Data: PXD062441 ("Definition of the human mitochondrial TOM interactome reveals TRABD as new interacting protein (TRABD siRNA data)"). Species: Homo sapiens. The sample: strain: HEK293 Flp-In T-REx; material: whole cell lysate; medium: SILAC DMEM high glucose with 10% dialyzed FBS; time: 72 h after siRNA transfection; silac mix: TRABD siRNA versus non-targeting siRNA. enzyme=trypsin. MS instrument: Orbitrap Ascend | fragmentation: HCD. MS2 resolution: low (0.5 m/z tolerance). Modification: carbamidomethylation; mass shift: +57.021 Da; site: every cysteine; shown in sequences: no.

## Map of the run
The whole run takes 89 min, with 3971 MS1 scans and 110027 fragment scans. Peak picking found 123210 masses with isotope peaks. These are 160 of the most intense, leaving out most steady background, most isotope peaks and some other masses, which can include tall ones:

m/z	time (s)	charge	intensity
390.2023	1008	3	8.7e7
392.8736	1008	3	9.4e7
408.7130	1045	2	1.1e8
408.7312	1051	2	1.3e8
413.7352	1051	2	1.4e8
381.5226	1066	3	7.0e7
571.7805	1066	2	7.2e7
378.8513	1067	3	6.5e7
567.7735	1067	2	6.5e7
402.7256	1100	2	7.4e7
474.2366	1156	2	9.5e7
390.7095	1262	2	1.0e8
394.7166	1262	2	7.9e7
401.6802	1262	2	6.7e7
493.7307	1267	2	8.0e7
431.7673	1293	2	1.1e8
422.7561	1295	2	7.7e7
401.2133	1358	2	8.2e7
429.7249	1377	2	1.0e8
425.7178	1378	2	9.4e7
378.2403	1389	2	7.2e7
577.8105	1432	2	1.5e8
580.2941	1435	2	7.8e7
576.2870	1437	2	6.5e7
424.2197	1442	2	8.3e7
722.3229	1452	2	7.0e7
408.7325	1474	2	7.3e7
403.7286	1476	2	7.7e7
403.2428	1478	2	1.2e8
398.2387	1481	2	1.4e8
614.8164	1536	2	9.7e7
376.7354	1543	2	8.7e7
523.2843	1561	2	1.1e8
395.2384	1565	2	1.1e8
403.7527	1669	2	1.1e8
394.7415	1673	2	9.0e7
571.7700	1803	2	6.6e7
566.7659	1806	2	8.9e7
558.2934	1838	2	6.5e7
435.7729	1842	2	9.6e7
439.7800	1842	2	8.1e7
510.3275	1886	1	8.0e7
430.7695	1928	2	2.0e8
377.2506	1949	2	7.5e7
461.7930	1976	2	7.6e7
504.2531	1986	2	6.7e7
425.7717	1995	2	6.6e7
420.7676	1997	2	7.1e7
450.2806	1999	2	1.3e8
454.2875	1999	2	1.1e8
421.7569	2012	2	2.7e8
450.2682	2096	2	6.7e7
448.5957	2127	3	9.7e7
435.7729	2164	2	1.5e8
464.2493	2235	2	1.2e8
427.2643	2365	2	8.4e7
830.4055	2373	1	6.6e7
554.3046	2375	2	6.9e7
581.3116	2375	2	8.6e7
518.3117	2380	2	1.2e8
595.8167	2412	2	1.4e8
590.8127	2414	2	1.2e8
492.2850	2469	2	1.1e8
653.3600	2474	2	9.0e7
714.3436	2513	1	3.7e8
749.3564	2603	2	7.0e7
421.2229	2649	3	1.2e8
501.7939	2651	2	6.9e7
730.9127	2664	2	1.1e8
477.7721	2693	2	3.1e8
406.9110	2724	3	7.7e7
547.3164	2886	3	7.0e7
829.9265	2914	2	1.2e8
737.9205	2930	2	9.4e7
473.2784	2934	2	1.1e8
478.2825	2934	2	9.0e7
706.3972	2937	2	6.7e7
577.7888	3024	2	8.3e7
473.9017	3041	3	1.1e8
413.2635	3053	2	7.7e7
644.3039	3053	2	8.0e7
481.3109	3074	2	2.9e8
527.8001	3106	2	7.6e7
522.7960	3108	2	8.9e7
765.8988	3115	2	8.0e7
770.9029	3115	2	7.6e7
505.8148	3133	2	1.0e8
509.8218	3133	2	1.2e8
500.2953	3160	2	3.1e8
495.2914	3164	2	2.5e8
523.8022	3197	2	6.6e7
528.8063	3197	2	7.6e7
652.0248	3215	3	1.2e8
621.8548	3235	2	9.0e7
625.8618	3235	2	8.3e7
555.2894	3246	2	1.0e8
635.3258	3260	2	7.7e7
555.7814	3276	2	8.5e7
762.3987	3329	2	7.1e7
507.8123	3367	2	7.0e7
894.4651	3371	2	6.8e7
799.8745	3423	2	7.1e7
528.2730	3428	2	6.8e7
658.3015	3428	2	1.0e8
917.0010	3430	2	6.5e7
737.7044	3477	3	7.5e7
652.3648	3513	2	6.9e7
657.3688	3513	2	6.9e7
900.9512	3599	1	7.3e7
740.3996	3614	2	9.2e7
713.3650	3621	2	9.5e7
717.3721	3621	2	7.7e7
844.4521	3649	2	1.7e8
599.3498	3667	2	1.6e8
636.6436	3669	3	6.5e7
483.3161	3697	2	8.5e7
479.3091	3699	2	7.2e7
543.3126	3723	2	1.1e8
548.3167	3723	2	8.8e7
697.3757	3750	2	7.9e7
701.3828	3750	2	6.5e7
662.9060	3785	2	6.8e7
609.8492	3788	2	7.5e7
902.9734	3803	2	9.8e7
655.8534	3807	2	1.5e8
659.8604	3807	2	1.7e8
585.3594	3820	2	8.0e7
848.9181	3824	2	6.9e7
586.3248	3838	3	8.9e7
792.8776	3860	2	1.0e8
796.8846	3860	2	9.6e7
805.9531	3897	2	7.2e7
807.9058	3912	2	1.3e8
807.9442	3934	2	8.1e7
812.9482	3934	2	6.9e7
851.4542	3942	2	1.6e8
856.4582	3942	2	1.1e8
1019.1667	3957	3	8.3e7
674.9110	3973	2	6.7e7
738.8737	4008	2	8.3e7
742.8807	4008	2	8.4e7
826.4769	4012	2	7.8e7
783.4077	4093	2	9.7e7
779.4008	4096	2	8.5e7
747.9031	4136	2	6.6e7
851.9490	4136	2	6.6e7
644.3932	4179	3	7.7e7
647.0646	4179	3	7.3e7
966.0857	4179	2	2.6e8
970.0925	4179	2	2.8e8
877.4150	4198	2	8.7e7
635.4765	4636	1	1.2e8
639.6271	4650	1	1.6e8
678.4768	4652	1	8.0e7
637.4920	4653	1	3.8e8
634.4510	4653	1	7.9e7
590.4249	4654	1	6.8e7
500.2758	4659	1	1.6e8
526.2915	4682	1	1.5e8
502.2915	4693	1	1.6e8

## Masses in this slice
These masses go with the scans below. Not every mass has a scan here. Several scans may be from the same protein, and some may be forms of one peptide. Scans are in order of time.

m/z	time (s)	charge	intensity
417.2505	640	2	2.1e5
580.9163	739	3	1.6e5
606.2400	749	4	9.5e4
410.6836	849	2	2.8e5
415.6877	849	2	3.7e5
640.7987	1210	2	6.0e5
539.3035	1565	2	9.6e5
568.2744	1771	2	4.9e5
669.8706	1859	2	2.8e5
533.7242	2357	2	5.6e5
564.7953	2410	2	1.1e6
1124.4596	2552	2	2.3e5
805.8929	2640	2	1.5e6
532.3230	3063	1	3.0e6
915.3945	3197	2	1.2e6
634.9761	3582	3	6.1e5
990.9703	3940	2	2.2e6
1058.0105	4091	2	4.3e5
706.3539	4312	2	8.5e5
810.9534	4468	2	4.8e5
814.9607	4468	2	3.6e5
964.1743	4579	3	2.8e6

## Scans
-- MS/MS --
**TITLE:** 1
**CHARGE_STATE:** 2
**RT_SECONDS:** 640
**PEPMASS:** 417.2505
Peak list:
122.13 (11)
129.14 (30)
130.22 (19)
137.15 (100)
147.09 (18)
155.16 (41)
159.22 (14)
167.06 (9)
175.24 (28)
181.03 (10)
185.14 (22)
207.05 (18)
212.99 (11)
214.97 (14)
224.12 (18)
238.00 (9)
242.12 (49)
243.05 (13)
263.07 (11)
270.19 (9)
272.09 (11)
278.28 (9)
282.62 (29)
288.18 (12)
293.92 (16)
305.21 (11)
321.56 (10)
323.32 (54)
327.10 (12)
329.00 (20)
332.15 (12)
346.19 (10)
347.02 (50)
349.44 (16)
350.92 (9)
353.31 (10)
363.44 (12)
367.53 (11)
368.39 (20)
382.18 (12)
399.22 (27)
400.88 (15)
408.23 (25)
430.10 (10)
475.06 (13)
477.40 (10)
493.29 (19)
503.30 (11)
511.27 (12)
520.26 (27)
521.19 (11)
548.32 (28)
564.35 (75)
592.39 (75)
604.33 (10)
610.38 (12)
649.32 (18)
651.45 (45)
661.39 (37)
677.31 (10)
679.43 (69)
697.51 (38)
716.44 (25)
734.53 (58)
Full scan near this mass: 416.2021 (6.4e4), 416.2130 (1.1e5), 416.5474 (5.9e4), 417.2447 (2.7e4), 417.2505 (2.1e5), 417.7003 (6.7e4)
Proposed peptides:
1) VGR[+10.0083]PTASK[+8.0142] [high]
Assignments:
155.16 → y1
242.12 → y2
511.27 → y5
734.53 → y7
323.32 → b3
592.39 → b6
679.43 → b7
137.15 → y1-H2O
716.44 → y7-H2O
305.21 → b3-H2O
503.30 → b5-H2O
661.39 → b7-H2O
129.14 → a2
408.23 → p-H2O^2

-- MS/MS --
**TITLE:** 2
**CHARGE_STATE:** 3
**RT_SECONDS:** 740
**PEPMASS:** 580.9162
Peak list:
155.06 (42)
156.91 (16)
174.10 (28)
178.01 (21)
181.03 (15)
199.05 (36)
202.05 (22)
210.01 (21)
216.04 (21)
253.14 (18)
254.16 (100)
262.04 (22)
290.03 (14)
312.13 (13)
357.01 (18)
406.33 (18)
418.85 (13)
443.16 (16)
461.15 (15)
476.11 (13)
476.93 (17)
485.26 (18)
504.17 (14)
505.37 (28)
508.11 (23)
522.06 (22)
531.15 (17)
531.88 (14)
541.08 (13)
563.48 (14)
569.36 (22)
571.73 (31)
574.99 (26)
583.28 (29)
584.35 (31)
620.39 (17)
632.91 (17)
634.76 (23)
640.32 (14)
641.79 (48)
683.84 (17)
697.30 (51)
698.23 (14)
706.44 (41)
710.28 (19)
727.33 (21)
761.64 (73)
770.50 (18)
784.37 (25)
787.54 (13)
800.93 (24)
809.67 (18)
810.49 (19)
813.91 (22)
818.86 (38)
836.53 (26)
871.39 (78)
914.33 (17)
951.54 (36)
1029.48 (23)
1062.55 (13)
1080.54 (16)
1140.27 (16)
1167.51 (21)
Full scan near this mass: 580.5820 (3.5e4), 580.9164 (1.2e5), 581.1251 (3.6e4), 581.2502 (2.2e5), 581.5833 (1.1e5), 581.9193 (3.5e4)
Proposed peptides:
1) NSQEDSEDSEDK[+8.0142]DVK[+8.0142] [high]
Assignments:
155.06 → y1
254.16 → y2
505.37 → y4
253.14 → y4^2
620.39 → y5
836.53 → y7
418.85 → y7^2
951.54 → y8
476.11 → y8^2
1080.54 → y9
541.08 → y9^2
1167.51 → y10
584.35 → y10^2
641.79 → y11^2
706.44 → y12^2
770.50 → y13^2
813.91 → y14^2
202.05 → b2
174.10 → a2
312.13 → b3-H2O or y8-H2O^3

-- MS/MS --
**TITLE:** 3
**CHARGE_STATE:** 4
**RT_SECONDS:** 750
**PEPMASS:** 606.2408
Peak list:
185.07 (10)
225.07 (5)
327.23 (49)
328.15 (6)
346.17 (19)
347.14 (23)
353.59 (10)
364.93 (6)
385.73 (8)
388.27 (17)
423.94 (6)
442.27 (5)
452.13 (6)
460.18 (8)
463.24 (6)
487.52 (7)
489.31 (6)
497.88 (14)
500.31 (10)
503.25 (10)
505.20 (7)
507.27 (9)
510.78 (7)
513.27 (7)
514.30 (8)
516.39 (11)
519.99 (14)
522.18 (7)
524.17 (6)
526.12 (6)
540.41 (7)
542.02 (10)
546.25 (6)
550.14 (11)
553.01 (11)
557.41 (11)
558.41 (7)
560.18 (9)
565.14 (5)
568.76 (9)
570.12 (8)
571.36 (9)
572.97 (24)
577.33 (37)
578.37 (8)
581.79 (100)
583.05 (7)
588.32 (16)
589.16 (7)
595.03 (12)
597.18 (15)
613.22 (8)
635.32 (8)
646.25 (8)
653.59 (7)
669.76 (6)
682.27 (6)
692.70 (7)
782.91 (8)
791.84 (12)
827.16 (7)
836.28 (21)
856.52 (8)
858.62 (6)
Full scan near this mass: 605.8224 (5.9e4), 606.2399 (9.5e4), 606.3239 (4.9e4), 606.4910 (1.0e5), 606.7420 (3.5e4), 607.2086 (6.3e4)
Proposed peptides: unassigned

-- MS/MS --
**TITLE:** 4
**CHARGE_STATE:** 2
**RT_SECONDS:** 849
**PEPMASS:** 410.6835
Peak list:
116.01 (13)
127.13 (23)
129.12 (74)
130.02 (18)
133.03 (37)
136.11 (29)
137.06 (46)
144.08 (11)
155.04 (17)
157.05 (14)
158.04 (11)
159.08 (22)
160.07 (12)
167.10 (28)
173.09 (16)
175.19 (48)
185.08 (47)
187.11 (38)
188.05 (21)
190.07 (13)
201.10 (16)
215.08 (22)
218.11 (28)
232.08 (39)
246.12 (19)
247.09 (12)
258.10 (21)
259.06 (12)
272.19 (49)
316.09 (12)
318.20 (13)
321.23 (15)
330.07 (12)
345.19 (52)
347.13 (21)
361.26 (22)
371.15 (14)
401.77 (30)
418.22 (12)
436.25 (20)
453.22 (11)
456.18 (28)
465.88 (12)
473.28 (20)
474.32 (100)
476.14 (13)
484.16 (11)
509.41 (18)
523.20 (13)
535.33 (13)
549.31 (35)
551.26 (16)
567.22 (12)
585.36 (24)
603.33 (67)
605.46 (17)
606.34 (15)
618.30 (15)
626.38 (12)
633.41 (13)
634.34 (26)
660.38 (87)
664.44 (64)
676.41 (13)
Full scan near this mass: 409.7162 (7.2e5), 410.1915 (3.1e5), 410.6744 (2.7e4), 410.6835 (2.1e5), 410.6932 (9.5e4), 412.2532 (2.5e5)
Proposed peptides:
1) CGEELGR [high]
Assignments:
175.19 → y1
232.08 → y2
345.19 → y3
474.32 → y4
603.33 → y5
660.38 → y6
218.11 → b2
347.13 → b3
476.14 → b4
585.36 → y5-H2O
133.03 → a1
190.07 → a2
401.77 → p-H2O^2

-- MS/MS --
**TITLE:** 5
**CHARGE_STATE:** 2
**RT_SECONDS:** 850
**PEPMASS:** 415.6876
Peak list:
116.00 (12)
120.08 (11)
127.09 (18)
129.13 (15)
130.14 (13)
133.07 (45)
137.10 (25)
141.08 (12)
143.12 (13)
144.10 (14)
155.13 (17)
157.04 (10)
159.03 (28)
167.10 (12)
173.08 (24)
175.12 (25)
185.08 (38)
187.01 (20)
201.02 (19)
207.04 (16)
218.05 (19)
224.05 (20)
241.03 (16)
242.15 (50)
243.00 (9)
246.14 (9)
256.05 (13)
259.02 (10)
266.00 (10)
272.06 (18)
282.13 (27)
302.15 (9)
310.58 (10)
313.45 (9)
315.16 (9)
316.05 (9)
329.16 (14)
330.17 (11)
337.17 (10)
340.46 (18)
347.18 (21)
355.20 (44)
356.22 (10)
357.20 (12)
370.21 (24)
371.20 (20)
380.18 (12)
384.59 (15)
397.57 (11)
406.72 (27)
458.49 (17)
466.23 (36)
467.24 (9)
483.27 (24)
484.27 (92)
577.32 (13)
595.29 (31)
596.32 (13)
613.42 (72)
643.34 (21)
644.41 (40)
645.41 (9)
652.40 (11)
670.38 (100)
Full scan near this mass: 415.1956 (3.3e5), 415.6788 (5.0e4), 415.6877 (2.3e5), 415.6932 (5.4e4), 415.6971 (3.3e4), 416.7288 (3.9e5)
Compared with scan 4, the neutral mass is about 10.01 Da heavier. Shared peaks include scan 4's b2 and b3. Shifted by that mass: that scan's y1 to 185.08, y2 to 242.15, y3 to 355.20, y4 to 484.27, y5 to 613.42.
Proposed peptides:
1) CGEELGR[+10.0083] [high]
Assignments:
185.08 → y1
242.15 → y2
355.20 → y3
484.27 → y4
613.42 → y5
670.38 → y6
218.05 → b2
347.18 → b3
167.10 → y1-H2O
329.16 → b3-H2O
133.07 → a1
406.72 → p-H2O^2
356.22 → y3 13C

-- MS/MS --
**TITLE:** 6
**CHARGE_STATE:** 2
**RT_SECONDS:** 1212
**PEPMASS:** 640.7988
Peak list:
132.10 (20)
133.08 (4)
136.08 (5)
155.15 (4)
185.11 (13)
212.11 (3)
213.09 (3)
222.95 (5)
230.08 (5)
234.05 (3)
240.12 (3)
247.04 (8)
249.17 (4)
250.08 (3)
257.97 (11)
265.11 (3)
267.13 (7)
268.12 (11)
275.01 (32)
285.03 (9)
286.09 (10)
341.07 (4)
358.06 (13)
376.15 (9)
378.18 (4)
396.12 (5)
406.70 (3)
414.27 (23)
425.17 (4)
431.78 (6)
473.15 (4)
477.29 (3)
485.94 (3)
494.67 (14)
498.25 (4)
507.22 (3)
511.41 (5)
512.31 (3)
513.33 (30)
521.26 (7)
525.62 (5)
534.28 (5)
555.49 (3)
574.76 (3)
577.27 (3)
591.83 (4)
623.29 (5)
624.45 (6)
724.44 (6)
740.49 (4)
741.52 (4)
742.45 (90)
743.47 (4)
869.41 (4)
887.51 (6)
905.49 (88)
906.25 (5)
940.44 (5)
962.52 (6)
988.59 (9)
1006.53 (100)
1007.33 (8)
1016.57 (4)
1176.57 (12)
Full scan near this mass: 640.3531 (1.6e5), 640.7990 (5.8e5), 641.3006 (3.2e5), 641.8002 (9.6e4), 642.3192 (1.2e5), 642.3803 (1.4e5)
Proposed peptides:
1) NCTYTQVQTR[+10.0083] [high]
Assignments:
185.11 → y1
286.09 → y2
414.27 → y3
513.33 → y4
742.45 → y6
905.49 → y7
1006.53 → y8
275.01 → b2
376.15 → b3
268.12 → y2-H2O
724.44 → y6-H2O
887.51 → y7-H2O
988.59 → y8-H2O
257.97 → b2-NH3
358.06 → b3-H2O
521.26 → b4-H2O
247.04 → a2
136.08 → immonium Y
743.47 → y6 13C
1007.33 → y8 13C

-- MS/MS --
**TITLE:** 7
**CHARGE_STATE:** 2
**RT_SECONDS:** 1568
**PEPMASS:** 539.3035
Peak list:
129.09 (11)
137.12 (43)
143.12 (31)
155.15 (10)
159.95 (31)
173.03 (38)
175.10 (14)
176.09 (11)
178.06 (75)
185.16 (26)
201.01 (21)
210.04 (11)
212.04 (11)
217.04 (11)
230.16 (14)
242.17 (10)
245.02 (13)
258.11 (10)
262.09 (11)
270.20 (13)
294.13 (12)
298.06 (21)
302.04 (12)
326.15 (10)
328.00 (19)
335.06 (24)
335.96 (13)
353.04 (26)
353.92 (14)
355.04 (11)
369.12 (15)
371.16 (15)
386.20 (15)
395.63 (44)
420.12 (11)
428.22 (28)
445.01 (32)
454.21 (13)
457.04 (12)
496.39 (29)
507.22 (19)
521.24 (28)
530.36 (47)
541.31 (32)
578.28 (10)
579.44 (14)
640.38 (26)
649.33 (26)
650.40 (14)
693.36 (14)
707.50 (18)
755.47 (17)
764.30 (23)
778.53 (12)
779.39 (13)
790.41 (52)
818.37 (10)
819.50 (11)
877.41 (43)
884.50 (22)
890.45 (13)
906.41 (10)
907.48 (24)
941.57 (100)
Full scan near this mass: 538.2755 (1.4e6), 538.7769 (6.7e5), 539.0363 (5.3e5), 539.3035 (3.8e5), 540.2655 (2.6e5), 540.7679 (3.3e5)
Proposed peptides:
1) K[+8.0142]GEDVLGSVR[+10.0083] [high]
Assignments:
185.16 → y1
371.16 → y3
428.22 → y4
541.31 → y5
640.38 → y6
755.47 → y7
884.50 → y8
941.57 → y9
707.50 → b7
420.12 → b4-H2O
530.36 → p-H2O^2

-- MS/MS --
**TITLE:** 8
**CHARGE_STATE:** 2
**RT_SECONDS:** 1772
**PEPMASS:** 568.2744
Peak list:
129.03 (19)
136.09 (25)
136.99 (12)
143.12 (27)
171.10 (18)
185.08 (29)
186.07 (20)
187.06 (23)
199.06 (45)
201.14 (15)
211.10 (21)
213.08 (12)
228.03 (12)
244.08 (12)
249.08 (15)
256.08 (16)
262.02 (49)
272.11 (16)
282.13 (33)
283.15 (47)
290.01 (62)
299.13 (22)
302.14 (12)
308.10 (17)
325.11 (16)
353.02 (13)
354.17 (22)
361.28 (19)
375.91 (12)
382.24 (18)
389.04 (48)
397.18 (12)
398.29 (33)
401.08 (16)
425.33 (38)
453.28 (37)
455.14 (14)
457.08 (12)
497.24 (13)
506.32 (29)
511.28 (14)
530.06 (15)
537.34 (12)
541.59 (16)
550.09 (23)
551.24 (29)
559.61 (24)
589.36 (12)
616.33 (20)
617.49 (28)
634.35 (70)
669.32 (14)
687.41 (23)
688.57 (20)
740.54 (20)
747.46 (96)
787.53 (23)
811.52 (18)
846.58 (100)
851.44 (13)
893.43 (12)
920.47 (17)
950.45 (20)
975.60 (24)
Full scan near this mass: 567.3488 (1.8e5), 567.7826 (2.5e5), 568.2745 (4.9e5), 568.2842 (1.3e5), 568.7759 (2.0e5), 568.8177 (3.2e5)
Proposed peptides:
1) CEVLQYSAR[+10.0083] [high]
Assignments:
185.08 → y1
256.08 → y2
506.32 → y4
634.35 → y5
747.46 → y6
846.58 → y7
975.60 → y8
290.01 → b2
389.04 → b3
616.33 → y5-H2O
272.11 → b2-H2O
262.02 → a2
361.28 → a3
559.61 → p-H2O^2
136.09 → immonium Y

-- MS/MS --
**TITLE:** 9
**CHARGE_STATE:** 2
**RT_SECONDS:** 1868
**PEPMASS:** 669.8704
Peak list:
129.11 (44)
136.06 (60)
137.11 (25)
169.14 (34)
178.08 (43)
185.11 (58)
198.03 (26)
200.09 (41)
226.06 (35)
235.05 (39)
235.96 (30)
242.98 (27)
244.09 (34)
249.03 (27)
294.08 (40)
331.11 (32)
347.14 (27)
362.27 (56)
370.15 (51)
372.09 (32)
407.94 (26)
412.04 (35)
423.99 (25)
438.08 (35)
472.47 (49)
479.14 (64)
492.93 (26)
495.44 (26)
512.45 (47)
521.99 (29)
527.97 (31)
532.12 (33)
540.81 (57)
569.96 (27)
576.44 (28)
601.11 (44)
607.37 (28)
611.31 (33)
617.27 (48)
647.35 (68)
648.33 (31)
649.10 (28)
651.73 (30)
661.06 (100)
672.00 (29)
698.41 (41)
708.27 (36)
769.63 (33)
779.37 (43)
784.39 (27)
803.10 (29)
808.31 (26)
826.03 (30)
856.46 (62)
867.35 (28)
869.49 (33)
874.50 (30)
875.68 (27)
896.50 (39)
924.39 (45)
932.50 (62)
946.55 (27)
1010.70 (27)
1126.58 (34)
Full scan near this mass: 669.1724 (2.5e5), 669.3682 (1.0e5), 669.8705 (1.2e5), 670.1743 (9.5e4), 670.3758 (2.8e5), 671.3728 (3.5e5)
Proposed peptides:
1) IAGQISASVAQQR[+10.0083] [high]
Assignments:
611.31 → y5
698.41 → y6
856.46 → y8
370.15 → b4
185.11 → y1 or b2
661.06 → p-H2O^2

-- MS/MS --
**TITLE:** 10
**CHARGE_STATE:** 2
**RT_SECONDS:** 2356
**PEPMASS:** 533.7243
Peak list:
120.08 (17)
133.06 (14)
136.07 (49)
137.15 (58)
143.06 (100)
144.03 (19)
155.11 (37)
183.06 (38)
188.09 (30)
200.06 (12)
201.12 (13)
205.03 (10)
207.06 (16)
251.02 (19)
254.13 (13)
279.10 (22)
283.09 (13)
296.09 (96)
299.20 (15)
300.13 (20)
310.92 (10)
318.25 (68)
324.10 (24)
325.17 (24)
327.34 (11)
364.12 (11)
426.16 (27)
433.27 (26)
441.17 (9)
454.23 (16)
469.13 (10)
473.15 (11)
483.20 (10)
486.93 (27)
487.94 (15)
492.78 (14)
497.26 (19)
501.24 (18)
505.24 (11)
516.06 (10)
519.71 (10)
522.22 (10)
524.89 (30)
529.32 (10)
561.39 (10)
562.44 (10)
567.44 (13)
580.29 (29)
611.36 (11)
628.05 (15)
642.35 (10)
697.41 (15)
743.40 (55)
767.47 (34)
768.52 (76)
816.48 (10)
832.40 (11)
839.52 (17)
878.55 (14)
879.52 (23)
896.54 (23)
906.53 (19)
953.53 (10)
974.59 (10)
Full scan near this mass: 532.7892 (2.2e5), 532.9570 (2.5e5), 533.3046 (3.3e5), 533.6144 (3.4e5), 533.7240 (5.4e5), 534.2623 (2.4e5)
Proposed peptides:
1) CYYFDYK[+8.0142] [high]
Assignments:
155.11 → y1
318.25 → y2
433.27 → y3
580.29 → y4
743.40 → y5
906.53 → y6
324.10 → b2
137.15 → y1-H2O
469.13 → b3-H2O
133.06 → a1
296.09 → a2
524.89 → p-H2O^2
120.08 → immonium F
136.07 → immonium Y

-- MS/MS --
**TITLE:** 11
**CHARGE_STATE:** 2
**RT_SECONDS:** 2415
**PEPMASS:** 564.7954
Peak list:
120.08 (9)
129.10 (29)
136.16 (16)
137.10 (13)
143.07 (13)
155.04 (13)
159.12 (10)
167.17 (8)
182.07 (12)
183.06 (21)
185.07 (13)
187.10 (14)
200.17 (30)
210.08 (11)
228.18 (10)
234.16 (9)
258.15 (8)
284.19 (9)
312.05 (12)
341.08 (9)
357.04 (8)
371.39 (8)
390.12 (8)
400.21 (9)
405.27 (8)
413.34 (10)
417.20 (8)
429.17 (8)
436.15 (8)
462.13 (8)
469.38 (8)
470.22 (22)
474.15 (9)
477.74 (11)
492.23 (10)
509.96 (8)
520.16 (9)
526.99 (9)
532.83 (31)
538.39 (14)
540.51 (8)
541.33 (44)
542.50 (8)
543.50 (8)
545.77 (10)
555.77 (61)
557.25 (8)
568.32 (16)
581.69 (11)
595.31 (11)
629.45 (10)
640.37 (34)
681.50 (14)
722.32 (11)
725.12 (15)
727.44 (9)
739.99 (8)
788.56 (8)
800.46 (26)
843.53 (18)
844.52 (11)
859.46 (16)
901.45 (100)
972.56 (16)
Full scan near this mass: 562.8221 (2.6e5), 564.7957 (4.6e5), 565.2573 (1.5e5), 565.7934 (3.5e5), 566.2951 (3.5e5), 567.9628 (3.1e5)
Proposed peptides:
1) QVTCVAWVR[+10.0083] [high]
Assignments:
185.07 → y1
284.19 → y2
470.22 → y3
541.33 → y4
640.37 → y5
800.46 → y6
901.45 → y7
228.18 → b2
167.17 → y1-H2O
210.08 → b2-H2O
312.05 → b3-NH3
200.17 → a2
555.77 → p-H2O^2
159.12 → immonium W
542.50 → y4 13C

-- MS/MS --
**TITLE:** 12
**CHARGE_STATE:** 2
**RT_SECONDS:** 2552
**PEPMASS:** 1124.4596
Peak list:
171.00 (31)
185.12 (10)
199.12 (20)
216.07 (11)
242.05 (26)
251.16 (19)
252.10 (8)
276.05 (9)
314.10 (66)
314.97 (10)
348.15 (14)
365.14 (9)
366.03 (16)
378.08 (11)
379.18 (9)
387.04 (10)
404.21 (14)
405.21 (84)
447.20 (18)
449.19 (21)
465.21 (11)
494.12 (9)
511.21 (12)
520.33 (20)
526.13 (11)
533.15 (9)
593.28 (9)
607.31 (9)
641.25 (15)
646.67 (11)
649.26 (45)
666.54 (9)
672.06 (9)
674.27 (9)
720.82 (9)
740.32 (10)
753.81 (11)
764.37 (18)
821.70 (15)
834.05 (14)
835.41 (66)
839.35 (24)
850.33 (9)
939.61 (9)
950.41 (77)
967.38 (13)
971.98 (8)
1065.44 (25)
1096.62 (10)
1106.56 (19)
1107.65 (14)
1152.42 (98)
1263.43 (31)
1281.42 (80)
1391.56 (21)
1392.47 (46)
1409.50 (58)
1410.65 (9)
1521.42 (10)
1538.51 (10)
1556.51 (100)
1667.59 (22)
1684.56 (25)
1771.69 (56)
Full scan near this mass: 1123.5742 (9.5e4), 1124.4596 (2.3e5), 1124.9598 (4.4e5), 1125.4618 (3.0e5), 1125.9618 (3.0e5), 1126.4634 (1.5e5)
Proposed peptides:
1) VVDYSQFQESDDADEDYGR[+10.0083] [high]
Assignments:
185.12 → y1
242.05 → y2
405.21 → y3
520.33 → y4
649.26 → y5
764.37 → y6
835.41 → y7
950.41 → y8
1065.44 → y9
533.15 → y9^2
1152.42 → y10
1281.42 → y11
641.25 → y11^2
1409.50 → y12
1556.51 → y13
1684.56 → y14
1771.69 → y15
199.12 → b2
314.10 → b3
839.35 → b7
967.38 → b8
1096.62 → b9
387.04 → y3-H2O
1391.56 → y12-H2O
1392.47 → y12-NH3
1538.51 → y13-H2O
1667.59 → y14-NH3
834.05 → y14-H2O^2
674.27 → b6-H2O
171.00 → a2
449.19 → a4
1410.65 → y12 13C

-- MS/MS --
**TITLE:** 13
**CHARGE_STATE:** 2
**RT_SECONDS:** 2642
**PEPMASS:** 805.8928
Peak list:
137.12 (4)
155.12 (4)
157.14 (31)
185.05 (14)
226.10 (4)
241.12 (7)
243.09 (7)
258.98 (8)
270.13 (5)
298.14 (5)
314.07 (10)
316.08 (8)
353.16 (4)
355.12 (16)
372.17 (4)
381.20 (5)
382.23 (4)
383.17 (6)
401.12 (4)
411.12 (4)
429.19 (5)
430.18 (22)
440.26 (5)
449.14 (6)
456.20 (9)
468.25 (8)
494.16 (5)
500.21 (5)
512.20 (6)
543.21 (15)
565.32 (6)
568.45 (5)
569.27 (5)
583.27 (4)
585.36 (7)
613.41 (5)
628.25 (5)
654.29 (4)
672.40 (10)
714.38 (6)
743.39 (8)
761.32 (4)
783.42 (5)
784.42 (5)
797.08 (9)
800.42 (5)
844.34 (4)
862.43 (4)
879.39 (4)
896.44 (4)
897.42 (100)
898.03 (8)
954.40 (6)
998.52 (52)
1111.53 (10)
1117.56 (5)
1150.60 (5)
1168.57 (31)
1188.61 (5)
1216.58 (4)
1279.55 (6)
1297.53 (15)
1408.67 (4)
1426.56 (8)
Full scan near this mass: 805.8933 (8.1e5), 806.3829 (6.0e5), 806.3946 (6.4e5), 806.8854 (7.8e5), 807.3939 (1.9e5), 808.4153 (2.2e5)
Proposed peptides:
1) ALEEGLTPQEICDK[+8.0142] [high]
Assignments:
155.12 → y1
270.13 → y2
430.18 → y3
543.21 → y4
672.40 → y5
800.42 → y6
897.42 → y7
998.52 → y8
1111.53 → y9
1168.57 → y10
1297.53 → y11
1426.56 → y12
185.05 → b2
314.07 → b3
500.21 → b5
613.41 → b6
714.38 → b7
137.12 → y1-H2O
654.29 → y5-H2O
879.39 → y7-H2O
1150.60 → y10-H2O
1279.55 → y11-H2O
1408.67 → y12-H2O
157.14 → a2
585.36 → a6
797.08 → p-H2O^2

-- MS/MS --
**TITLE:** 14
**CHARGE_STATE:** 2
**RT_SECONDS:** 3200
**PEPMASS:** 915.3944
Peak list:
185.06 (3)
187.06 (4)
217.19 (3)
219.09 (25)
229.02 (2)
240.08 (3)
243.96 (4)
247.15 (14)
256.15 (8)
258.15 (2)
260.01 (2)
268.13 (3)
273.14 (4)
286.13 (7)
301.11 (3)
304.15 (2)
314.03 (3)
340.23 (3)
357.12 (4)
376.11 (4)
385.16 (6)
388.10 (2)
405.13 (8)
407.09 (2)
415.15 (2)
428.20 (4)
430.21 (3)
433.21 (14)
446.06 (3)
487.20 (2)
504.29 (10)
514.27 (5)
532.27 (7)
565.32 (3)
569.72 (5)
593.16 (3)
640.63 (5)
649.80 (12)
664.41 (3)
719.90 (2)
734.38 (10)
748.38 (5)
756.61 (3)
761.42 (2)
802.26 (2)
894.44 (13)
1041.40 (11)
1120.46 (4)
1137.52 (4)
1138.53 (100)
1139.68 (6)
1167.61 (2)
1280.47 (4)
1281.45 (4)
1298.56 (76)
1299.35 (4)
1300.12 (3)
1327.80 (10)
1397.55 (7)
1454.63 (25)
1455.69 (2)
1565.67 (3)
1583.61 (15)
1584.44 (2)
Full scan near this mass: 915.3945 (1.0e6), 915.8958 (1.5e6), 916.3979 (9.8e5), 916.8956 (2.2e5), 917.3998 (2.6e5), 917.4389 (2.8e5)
Proposed peptides:
1) FVEGVCPFCGYEEAR[+10.0083] [high]
Assignments:
185.06 → y1
256.15 → y2
385.16 → y3
734.38 → y6
894.44 → y7
1041.40 → y8
1138.53 → y9
569.72 → y9^2
1298.56 → y10
649.80 → y10^2
1397.55 → y11
1454.63 → y12
1583.61 → y13
247.15 → b2
376.11 → b3
433.21 → b4
532.27 → b5
1120.46 → y9-H2O
1280.47 → y10-H2O
1565.67 → y13-H2O
415.15 → b4-H2O
219.09 → a2
405.13 → a4
504.29 → a5
664.41 → a6
761.42 → a7
1139.68 → y9 13C
1455.69 → y12 13C
1584.44 → y13 13C

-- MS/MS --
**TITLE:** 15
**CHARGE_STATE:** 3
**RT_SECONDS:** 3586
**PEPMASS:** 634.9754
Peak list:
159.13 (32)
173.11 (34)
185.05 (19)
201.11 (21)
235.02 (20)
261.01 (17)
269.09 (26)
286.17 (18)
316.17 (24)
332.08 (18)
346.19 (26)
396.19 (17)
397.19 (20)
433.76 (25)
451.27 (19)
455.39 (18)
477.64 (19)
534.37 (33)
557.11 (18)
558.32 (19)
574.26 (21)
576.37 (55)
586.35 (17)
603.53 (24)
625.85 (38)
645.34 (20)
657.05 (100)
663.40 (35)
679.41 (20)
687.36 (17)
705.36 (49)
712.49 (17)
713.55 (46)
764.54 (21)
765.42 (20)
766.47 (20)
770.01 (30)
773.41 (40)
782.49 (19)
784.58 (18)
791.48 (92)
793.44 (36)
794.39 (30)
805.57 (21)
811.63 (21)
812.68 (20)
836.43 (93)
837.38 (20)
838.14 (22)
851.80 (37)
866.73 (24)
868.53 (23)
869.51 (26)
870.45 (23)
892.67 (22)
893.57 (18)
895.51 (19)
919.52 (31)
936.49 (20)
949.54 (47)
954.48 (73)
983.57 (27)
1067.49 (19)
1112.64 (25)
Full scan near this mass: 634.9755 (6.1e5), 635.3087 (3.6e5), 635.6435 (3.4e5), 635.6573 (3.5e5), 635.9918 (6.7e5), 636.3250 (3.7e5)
Proposed peptides:
1) HPVSLEQYLMEGSYNK[+8.0142] [high]
Assignments:
269.09 → y2
576.37 → y5
705.36 → y6
836.43 → y7
949.54 → y8
1112.64 → y9
557.11 → y9^2
663.40 → b6
791.48 → b7
396.19 → b7^2
954.48 → b8
558.32 → y5-H2O
687.36 → y6-H2O
316.17 → b3-H2O
645.34 → b6-H2O
773.41 → b7-H2O
936.49 → b8-H2O
534.37 → b5 or b9^2
837.38 → y7 13C

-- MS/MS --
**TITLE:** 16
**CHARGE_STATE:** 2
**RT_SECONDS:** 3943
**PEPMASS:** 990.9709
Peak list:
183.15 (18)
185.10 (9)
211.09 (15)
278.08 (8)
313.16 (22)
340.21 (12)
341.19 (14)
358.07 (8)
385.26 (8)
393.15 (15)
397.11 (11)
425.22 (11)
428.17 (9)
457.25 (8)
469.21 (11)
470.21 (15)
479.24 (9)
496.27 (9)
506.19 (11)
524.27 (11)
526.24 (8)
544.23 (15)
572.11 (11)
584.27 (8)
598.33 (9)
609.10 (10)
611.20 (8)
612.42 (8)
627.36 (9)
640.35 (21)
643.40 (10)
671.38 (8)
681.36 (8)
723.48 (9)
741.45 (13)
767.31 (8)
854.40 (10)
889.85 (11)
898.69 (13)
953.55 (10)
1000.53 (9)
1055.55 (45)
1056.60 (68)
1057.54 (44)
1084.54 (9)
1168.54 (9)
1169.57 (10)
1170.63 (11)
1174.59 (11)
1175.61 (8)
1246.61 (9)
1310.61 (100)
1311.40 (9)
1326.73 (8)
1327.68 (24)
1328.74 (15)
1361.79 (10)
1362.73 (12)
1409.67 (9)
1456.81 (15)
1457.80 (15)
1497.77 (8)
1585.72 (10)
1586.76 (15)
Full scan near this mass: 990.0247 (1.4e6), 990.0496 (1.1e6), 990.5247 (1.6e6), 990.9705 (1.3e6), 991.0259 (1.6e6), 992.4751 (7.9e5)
Proposed peptides:
1) FFGGYVPEMVLTPDDQR[+10.0083] [high]
Assignments:
185.10 → y1
313.16 → y2
428.17 → y3
640.35 → y5
741.45 → y6
854.40 → y7
953.55 → y8
1084.54 → y9
1310.61 → y11
1409.67 → y12
572.11 → b5
671.38 → b6
526.24 → y4-NH3
544.23 → a5
643.40 → a6

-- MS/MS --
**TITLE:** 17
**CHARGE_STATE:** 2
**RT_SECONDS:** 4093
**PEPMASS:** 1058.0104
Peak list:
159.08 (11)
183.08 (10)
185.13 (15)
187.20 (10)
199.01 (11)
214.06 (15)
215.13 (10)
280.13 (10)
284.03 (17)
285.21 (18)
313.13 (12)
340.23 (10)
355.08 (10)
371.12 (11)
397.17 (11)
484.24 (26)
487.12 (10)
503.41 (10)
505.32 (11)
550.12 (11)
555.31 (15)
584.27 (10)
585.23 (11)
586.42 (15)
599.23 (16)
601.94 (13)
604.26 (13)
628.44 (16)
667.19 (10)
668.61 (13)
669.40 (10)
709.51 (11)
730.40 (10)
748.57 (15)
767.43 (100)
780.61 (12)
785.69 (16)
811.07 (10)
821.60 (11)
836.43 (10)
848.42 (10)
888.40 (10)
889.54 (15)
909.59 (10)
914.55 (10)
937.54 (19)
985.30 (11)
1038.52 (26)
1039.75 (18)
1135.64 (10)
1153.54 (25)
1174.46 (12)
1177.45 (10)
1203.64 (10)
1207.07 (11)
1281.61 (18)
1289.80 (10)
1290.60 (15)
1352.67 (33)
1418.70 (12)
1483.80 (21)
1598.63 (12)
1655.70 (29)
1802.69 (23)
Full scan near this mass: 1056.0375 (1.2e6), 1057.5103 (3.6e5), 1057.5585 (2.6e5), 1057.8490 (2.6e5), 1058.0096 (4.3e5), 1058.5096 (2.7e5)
Proposed peptides:
1) GVGVFGDMAQDTGIPADIWR[+10.0083] [high]
Assignments:
185.13 → y1
371.12 → y2
484.24 → y3
599.23 → y4
767.43 → y6
937.54 → y8
1038.52 → y9
1153.54 → y10
1281.61 → y11
1352.67 → y12
1483.80 → y13
1598.63 → y14
1655.70 → y15
1802.69 → y16
214.06 → b3
313.13 → b4
285.21 → a4
604.26 → a7
159.08 → immonium W

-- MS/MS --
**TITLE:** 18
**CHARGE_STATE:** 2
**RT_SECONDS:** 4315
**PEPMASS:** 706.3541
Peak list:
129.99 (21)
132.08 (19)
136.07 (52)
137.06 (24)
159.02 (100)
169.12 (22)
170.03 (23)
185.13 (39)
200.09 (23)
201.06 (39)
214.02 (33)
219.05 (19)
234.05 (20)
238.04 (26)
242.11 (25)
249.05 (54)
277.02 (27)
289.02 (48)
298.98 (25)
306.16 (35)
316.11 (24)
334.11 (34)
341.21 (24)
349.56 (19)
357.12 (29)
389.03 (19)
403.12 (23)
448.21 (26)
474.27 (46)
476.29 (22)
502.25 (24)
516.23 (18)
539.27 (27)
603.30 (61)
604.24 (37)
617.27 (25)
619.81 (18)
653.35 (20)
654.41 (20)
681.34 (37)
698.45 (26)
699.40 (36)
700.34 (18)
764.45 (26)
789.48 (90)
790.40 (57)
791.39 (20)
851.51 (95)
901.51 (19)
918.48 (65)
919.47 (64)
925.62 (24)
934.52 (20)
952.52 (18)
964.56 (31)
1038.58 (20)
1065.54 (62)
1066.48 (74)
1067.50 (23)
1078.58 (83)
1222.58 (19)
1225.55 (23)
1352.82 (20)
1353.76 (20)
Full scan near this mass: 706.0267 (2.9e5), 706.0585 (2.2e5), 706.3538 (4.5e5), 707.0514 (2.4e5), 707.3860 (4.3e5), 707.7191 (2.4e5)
Proposed peptides:
1) WFNISFDIFGR[+10.0083] [high]
Assignments:
185.13 → y1
242.11 → y2
502.25 → y4
617.27 → y5
764.45 → y6
851.51 → y7
964.56 → y8
1078.58 → y9
1225.55 → y10
334.11 → b2
448.21 → b3
316.11 → b2-H2O
306.16 → a2

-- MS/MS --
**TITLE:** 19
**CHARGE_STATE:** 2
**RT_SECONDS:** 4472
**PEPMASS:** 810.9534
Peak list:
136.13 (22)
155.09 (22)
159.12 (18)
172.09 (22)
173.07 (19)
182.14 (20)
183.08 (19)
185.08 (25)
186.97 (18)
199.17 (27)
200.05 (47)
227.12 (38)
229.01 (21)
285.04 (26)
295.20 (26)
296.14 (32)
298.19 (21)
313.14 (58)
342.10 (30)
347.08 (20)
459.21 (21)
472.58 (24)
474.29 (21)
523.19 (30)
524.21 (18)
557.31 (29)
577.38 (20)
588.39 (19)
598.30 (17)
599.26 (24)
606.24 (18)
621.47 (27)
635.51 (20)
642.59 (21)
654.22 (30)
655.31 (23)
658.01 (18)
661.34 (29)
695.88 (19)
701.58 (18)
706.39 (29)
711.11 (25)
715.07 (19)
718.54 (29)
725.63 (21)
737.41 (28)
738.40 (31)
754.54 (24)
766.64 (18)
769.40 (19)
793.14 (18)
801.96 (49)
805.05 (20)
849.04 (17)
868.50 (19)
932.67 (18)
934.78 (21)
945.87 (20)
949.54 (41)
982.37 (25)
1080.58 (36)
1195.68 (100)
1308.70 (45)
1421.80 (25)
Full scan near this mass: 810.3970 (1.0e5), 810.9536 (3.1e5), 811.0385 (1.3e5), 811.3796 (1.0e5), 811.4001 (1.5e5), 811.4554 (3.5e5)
Proposed peptides:
1) QALIDMNTLFTLLK [high]
Assignments:
474.29 → y4
621.47 → y5
949.54 → y8
1080.58 → y9
1195.68 → y10
598.30 → y10^2
1308.70 → y11
1421.80 → y12
200.05 → b2
313.14 → b3
182.14 → b2-H2O
295.20 → b3-H2O
296.14 → b3-NH3
523.19 → b5-H2O
654.22 → b6-H2O
769.40 → b7-NH3
172.09 → a2
801.96 → p-H2O^2

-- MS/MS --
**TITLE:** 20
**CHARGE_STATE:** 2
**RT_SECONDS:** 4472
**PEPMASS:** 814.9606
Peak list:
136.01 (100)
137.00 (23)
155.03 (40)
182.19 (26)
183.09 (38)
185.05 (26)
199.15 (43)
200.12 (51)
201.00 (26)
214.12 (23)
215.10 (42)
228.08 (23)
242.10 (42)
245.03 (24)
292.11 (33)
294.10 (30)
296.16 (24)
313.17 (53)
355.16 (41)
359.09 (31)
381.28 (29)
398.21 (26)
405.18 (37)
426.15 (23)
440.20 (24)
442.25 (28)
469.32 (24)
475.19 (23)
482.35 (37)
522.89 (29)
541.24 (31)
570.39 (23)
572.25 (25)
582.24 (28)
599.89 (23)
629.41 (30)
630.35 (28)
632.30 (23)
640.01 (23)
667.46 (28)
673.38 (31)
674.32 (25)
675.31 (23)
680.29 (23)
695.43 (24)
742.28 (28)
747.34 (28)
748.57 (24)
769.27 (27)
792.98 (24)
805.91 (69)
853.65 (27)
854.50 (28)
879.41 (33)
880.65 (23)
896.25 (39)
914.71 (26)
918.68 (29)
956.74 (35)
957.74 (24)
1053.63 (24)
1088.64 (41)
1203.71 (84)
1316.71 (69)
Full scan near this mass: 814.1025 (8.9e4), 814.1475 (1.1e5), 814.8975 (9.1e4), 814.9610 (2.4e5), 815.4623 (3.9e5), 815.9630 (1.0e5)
Relative to scan 19, the neutral mass is about 8.01 Da heavier. Shared peaks include that scan's b2 and b3. Moved by the same mass: that scan's y4 to 482.35, y5 to 629.41, y9 to 1088.64, y10 to 1203.71, y11 to 1316.71.
Proposed peptides:
1) QALIDMNTLFTLLK[+8.0142] [high]
Assignments:
155.03 → y1
381.28 → y3
482.35 → y4
629.41 → y5
1088.64 → y9
1203.71 → y10
1316.71 → y11
200.12 → b2
313.17 → b3
426.15 → b4
541.24 → b5
182.19 → b2-H2O
183.09 → b2-NH3
296.16 → b3-NH3
769.27 → b7-NH3
398.21 → a4
805.91 → p-H2O^2

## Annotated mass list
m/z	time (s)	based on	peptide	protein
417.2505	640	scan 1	VGR[+10.0083]PTASK[+8.0142]	NUCKS1
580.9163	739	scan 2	NSQEDSEDSEDK[+8.0142]DVK[+8.0142]	NUCKS1
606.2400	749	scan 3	unknown	-
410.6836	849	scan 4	CGEELGR	PSMD8
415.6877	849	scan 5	CGEELGR[+10.0083]	PSMD8
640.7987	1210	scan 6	NCTYTQVQTR[+10.0083]	TCEA1 (or a close relative)
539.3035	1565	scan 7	K[+8.0142]GEDVLGSVR[+10.0083]	MARS1
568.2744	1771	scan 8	CEVLQYSAR[+10.0083]	NDUFA10
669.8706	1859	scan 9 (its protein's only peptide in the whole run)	IAGQISASVAQQR[+10.0083]	MYCBP2 (rests on one peptide)
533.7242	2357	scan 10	CYYFDYK[+8.0142]	PSMD8
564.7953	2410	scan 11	QVTCVAWVR[+10.0083]	PWP1
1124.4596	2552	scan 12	VVDYSQFQESDDADEDYGR[+10.0083]	NUCKS1
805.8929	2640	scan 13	ALEEGLTPQEICDK[+8.0142]	MARS1
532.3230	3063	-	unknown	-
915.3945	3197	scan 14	FVEGVCPFCGYEEAR[+10.0083]	MARS1
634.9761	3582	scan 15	HPVSLEQYLMEGSYNK[+8.0142]	PSMD8
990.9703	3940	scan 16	FFGGYVPEMVLTPDDQR[+10.0083]	MARS1
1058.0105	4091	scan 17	GVGVFGDMAQDTGIPADIWR[+10.0083]	MARS1
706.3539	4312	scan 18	WFNISFDIFGR[+10.0083]	MARS1
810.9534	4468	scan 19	QALIDMNTLFTLLK	ABCB7
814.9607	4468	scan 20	QALIDMNTLFTLLK[+8.0142]	ABCB7
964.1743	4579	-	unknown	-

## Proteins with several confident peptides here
- Scans 1, 2 and 12: 3 peptides of Nuclear ubiquitous casein and cyclin-dependent kinase substrate 1 (NUCKS1, Q9H1E3). These scans cover residues 10-28, 53-67 and 189-196 of its 243 residues.
- Scans 4, 5, 10 and 15: 3 peptides of 26S proteasome non-ATPase regulatory subunit 8 (PSMD8, P48556). These scans cover residues 112-118, 173-179 and 228-243 of its 350 residues.
- Scans 7, 13, 14, 16, 17 and 18: 6 peptides of Methionine--tRNA ligase, cytoplasmic (MARS1, P56192). These scans cover residues 109-118, 322-335, 346-356, 400-414, 599-618 and 664-680 of its 900 residues.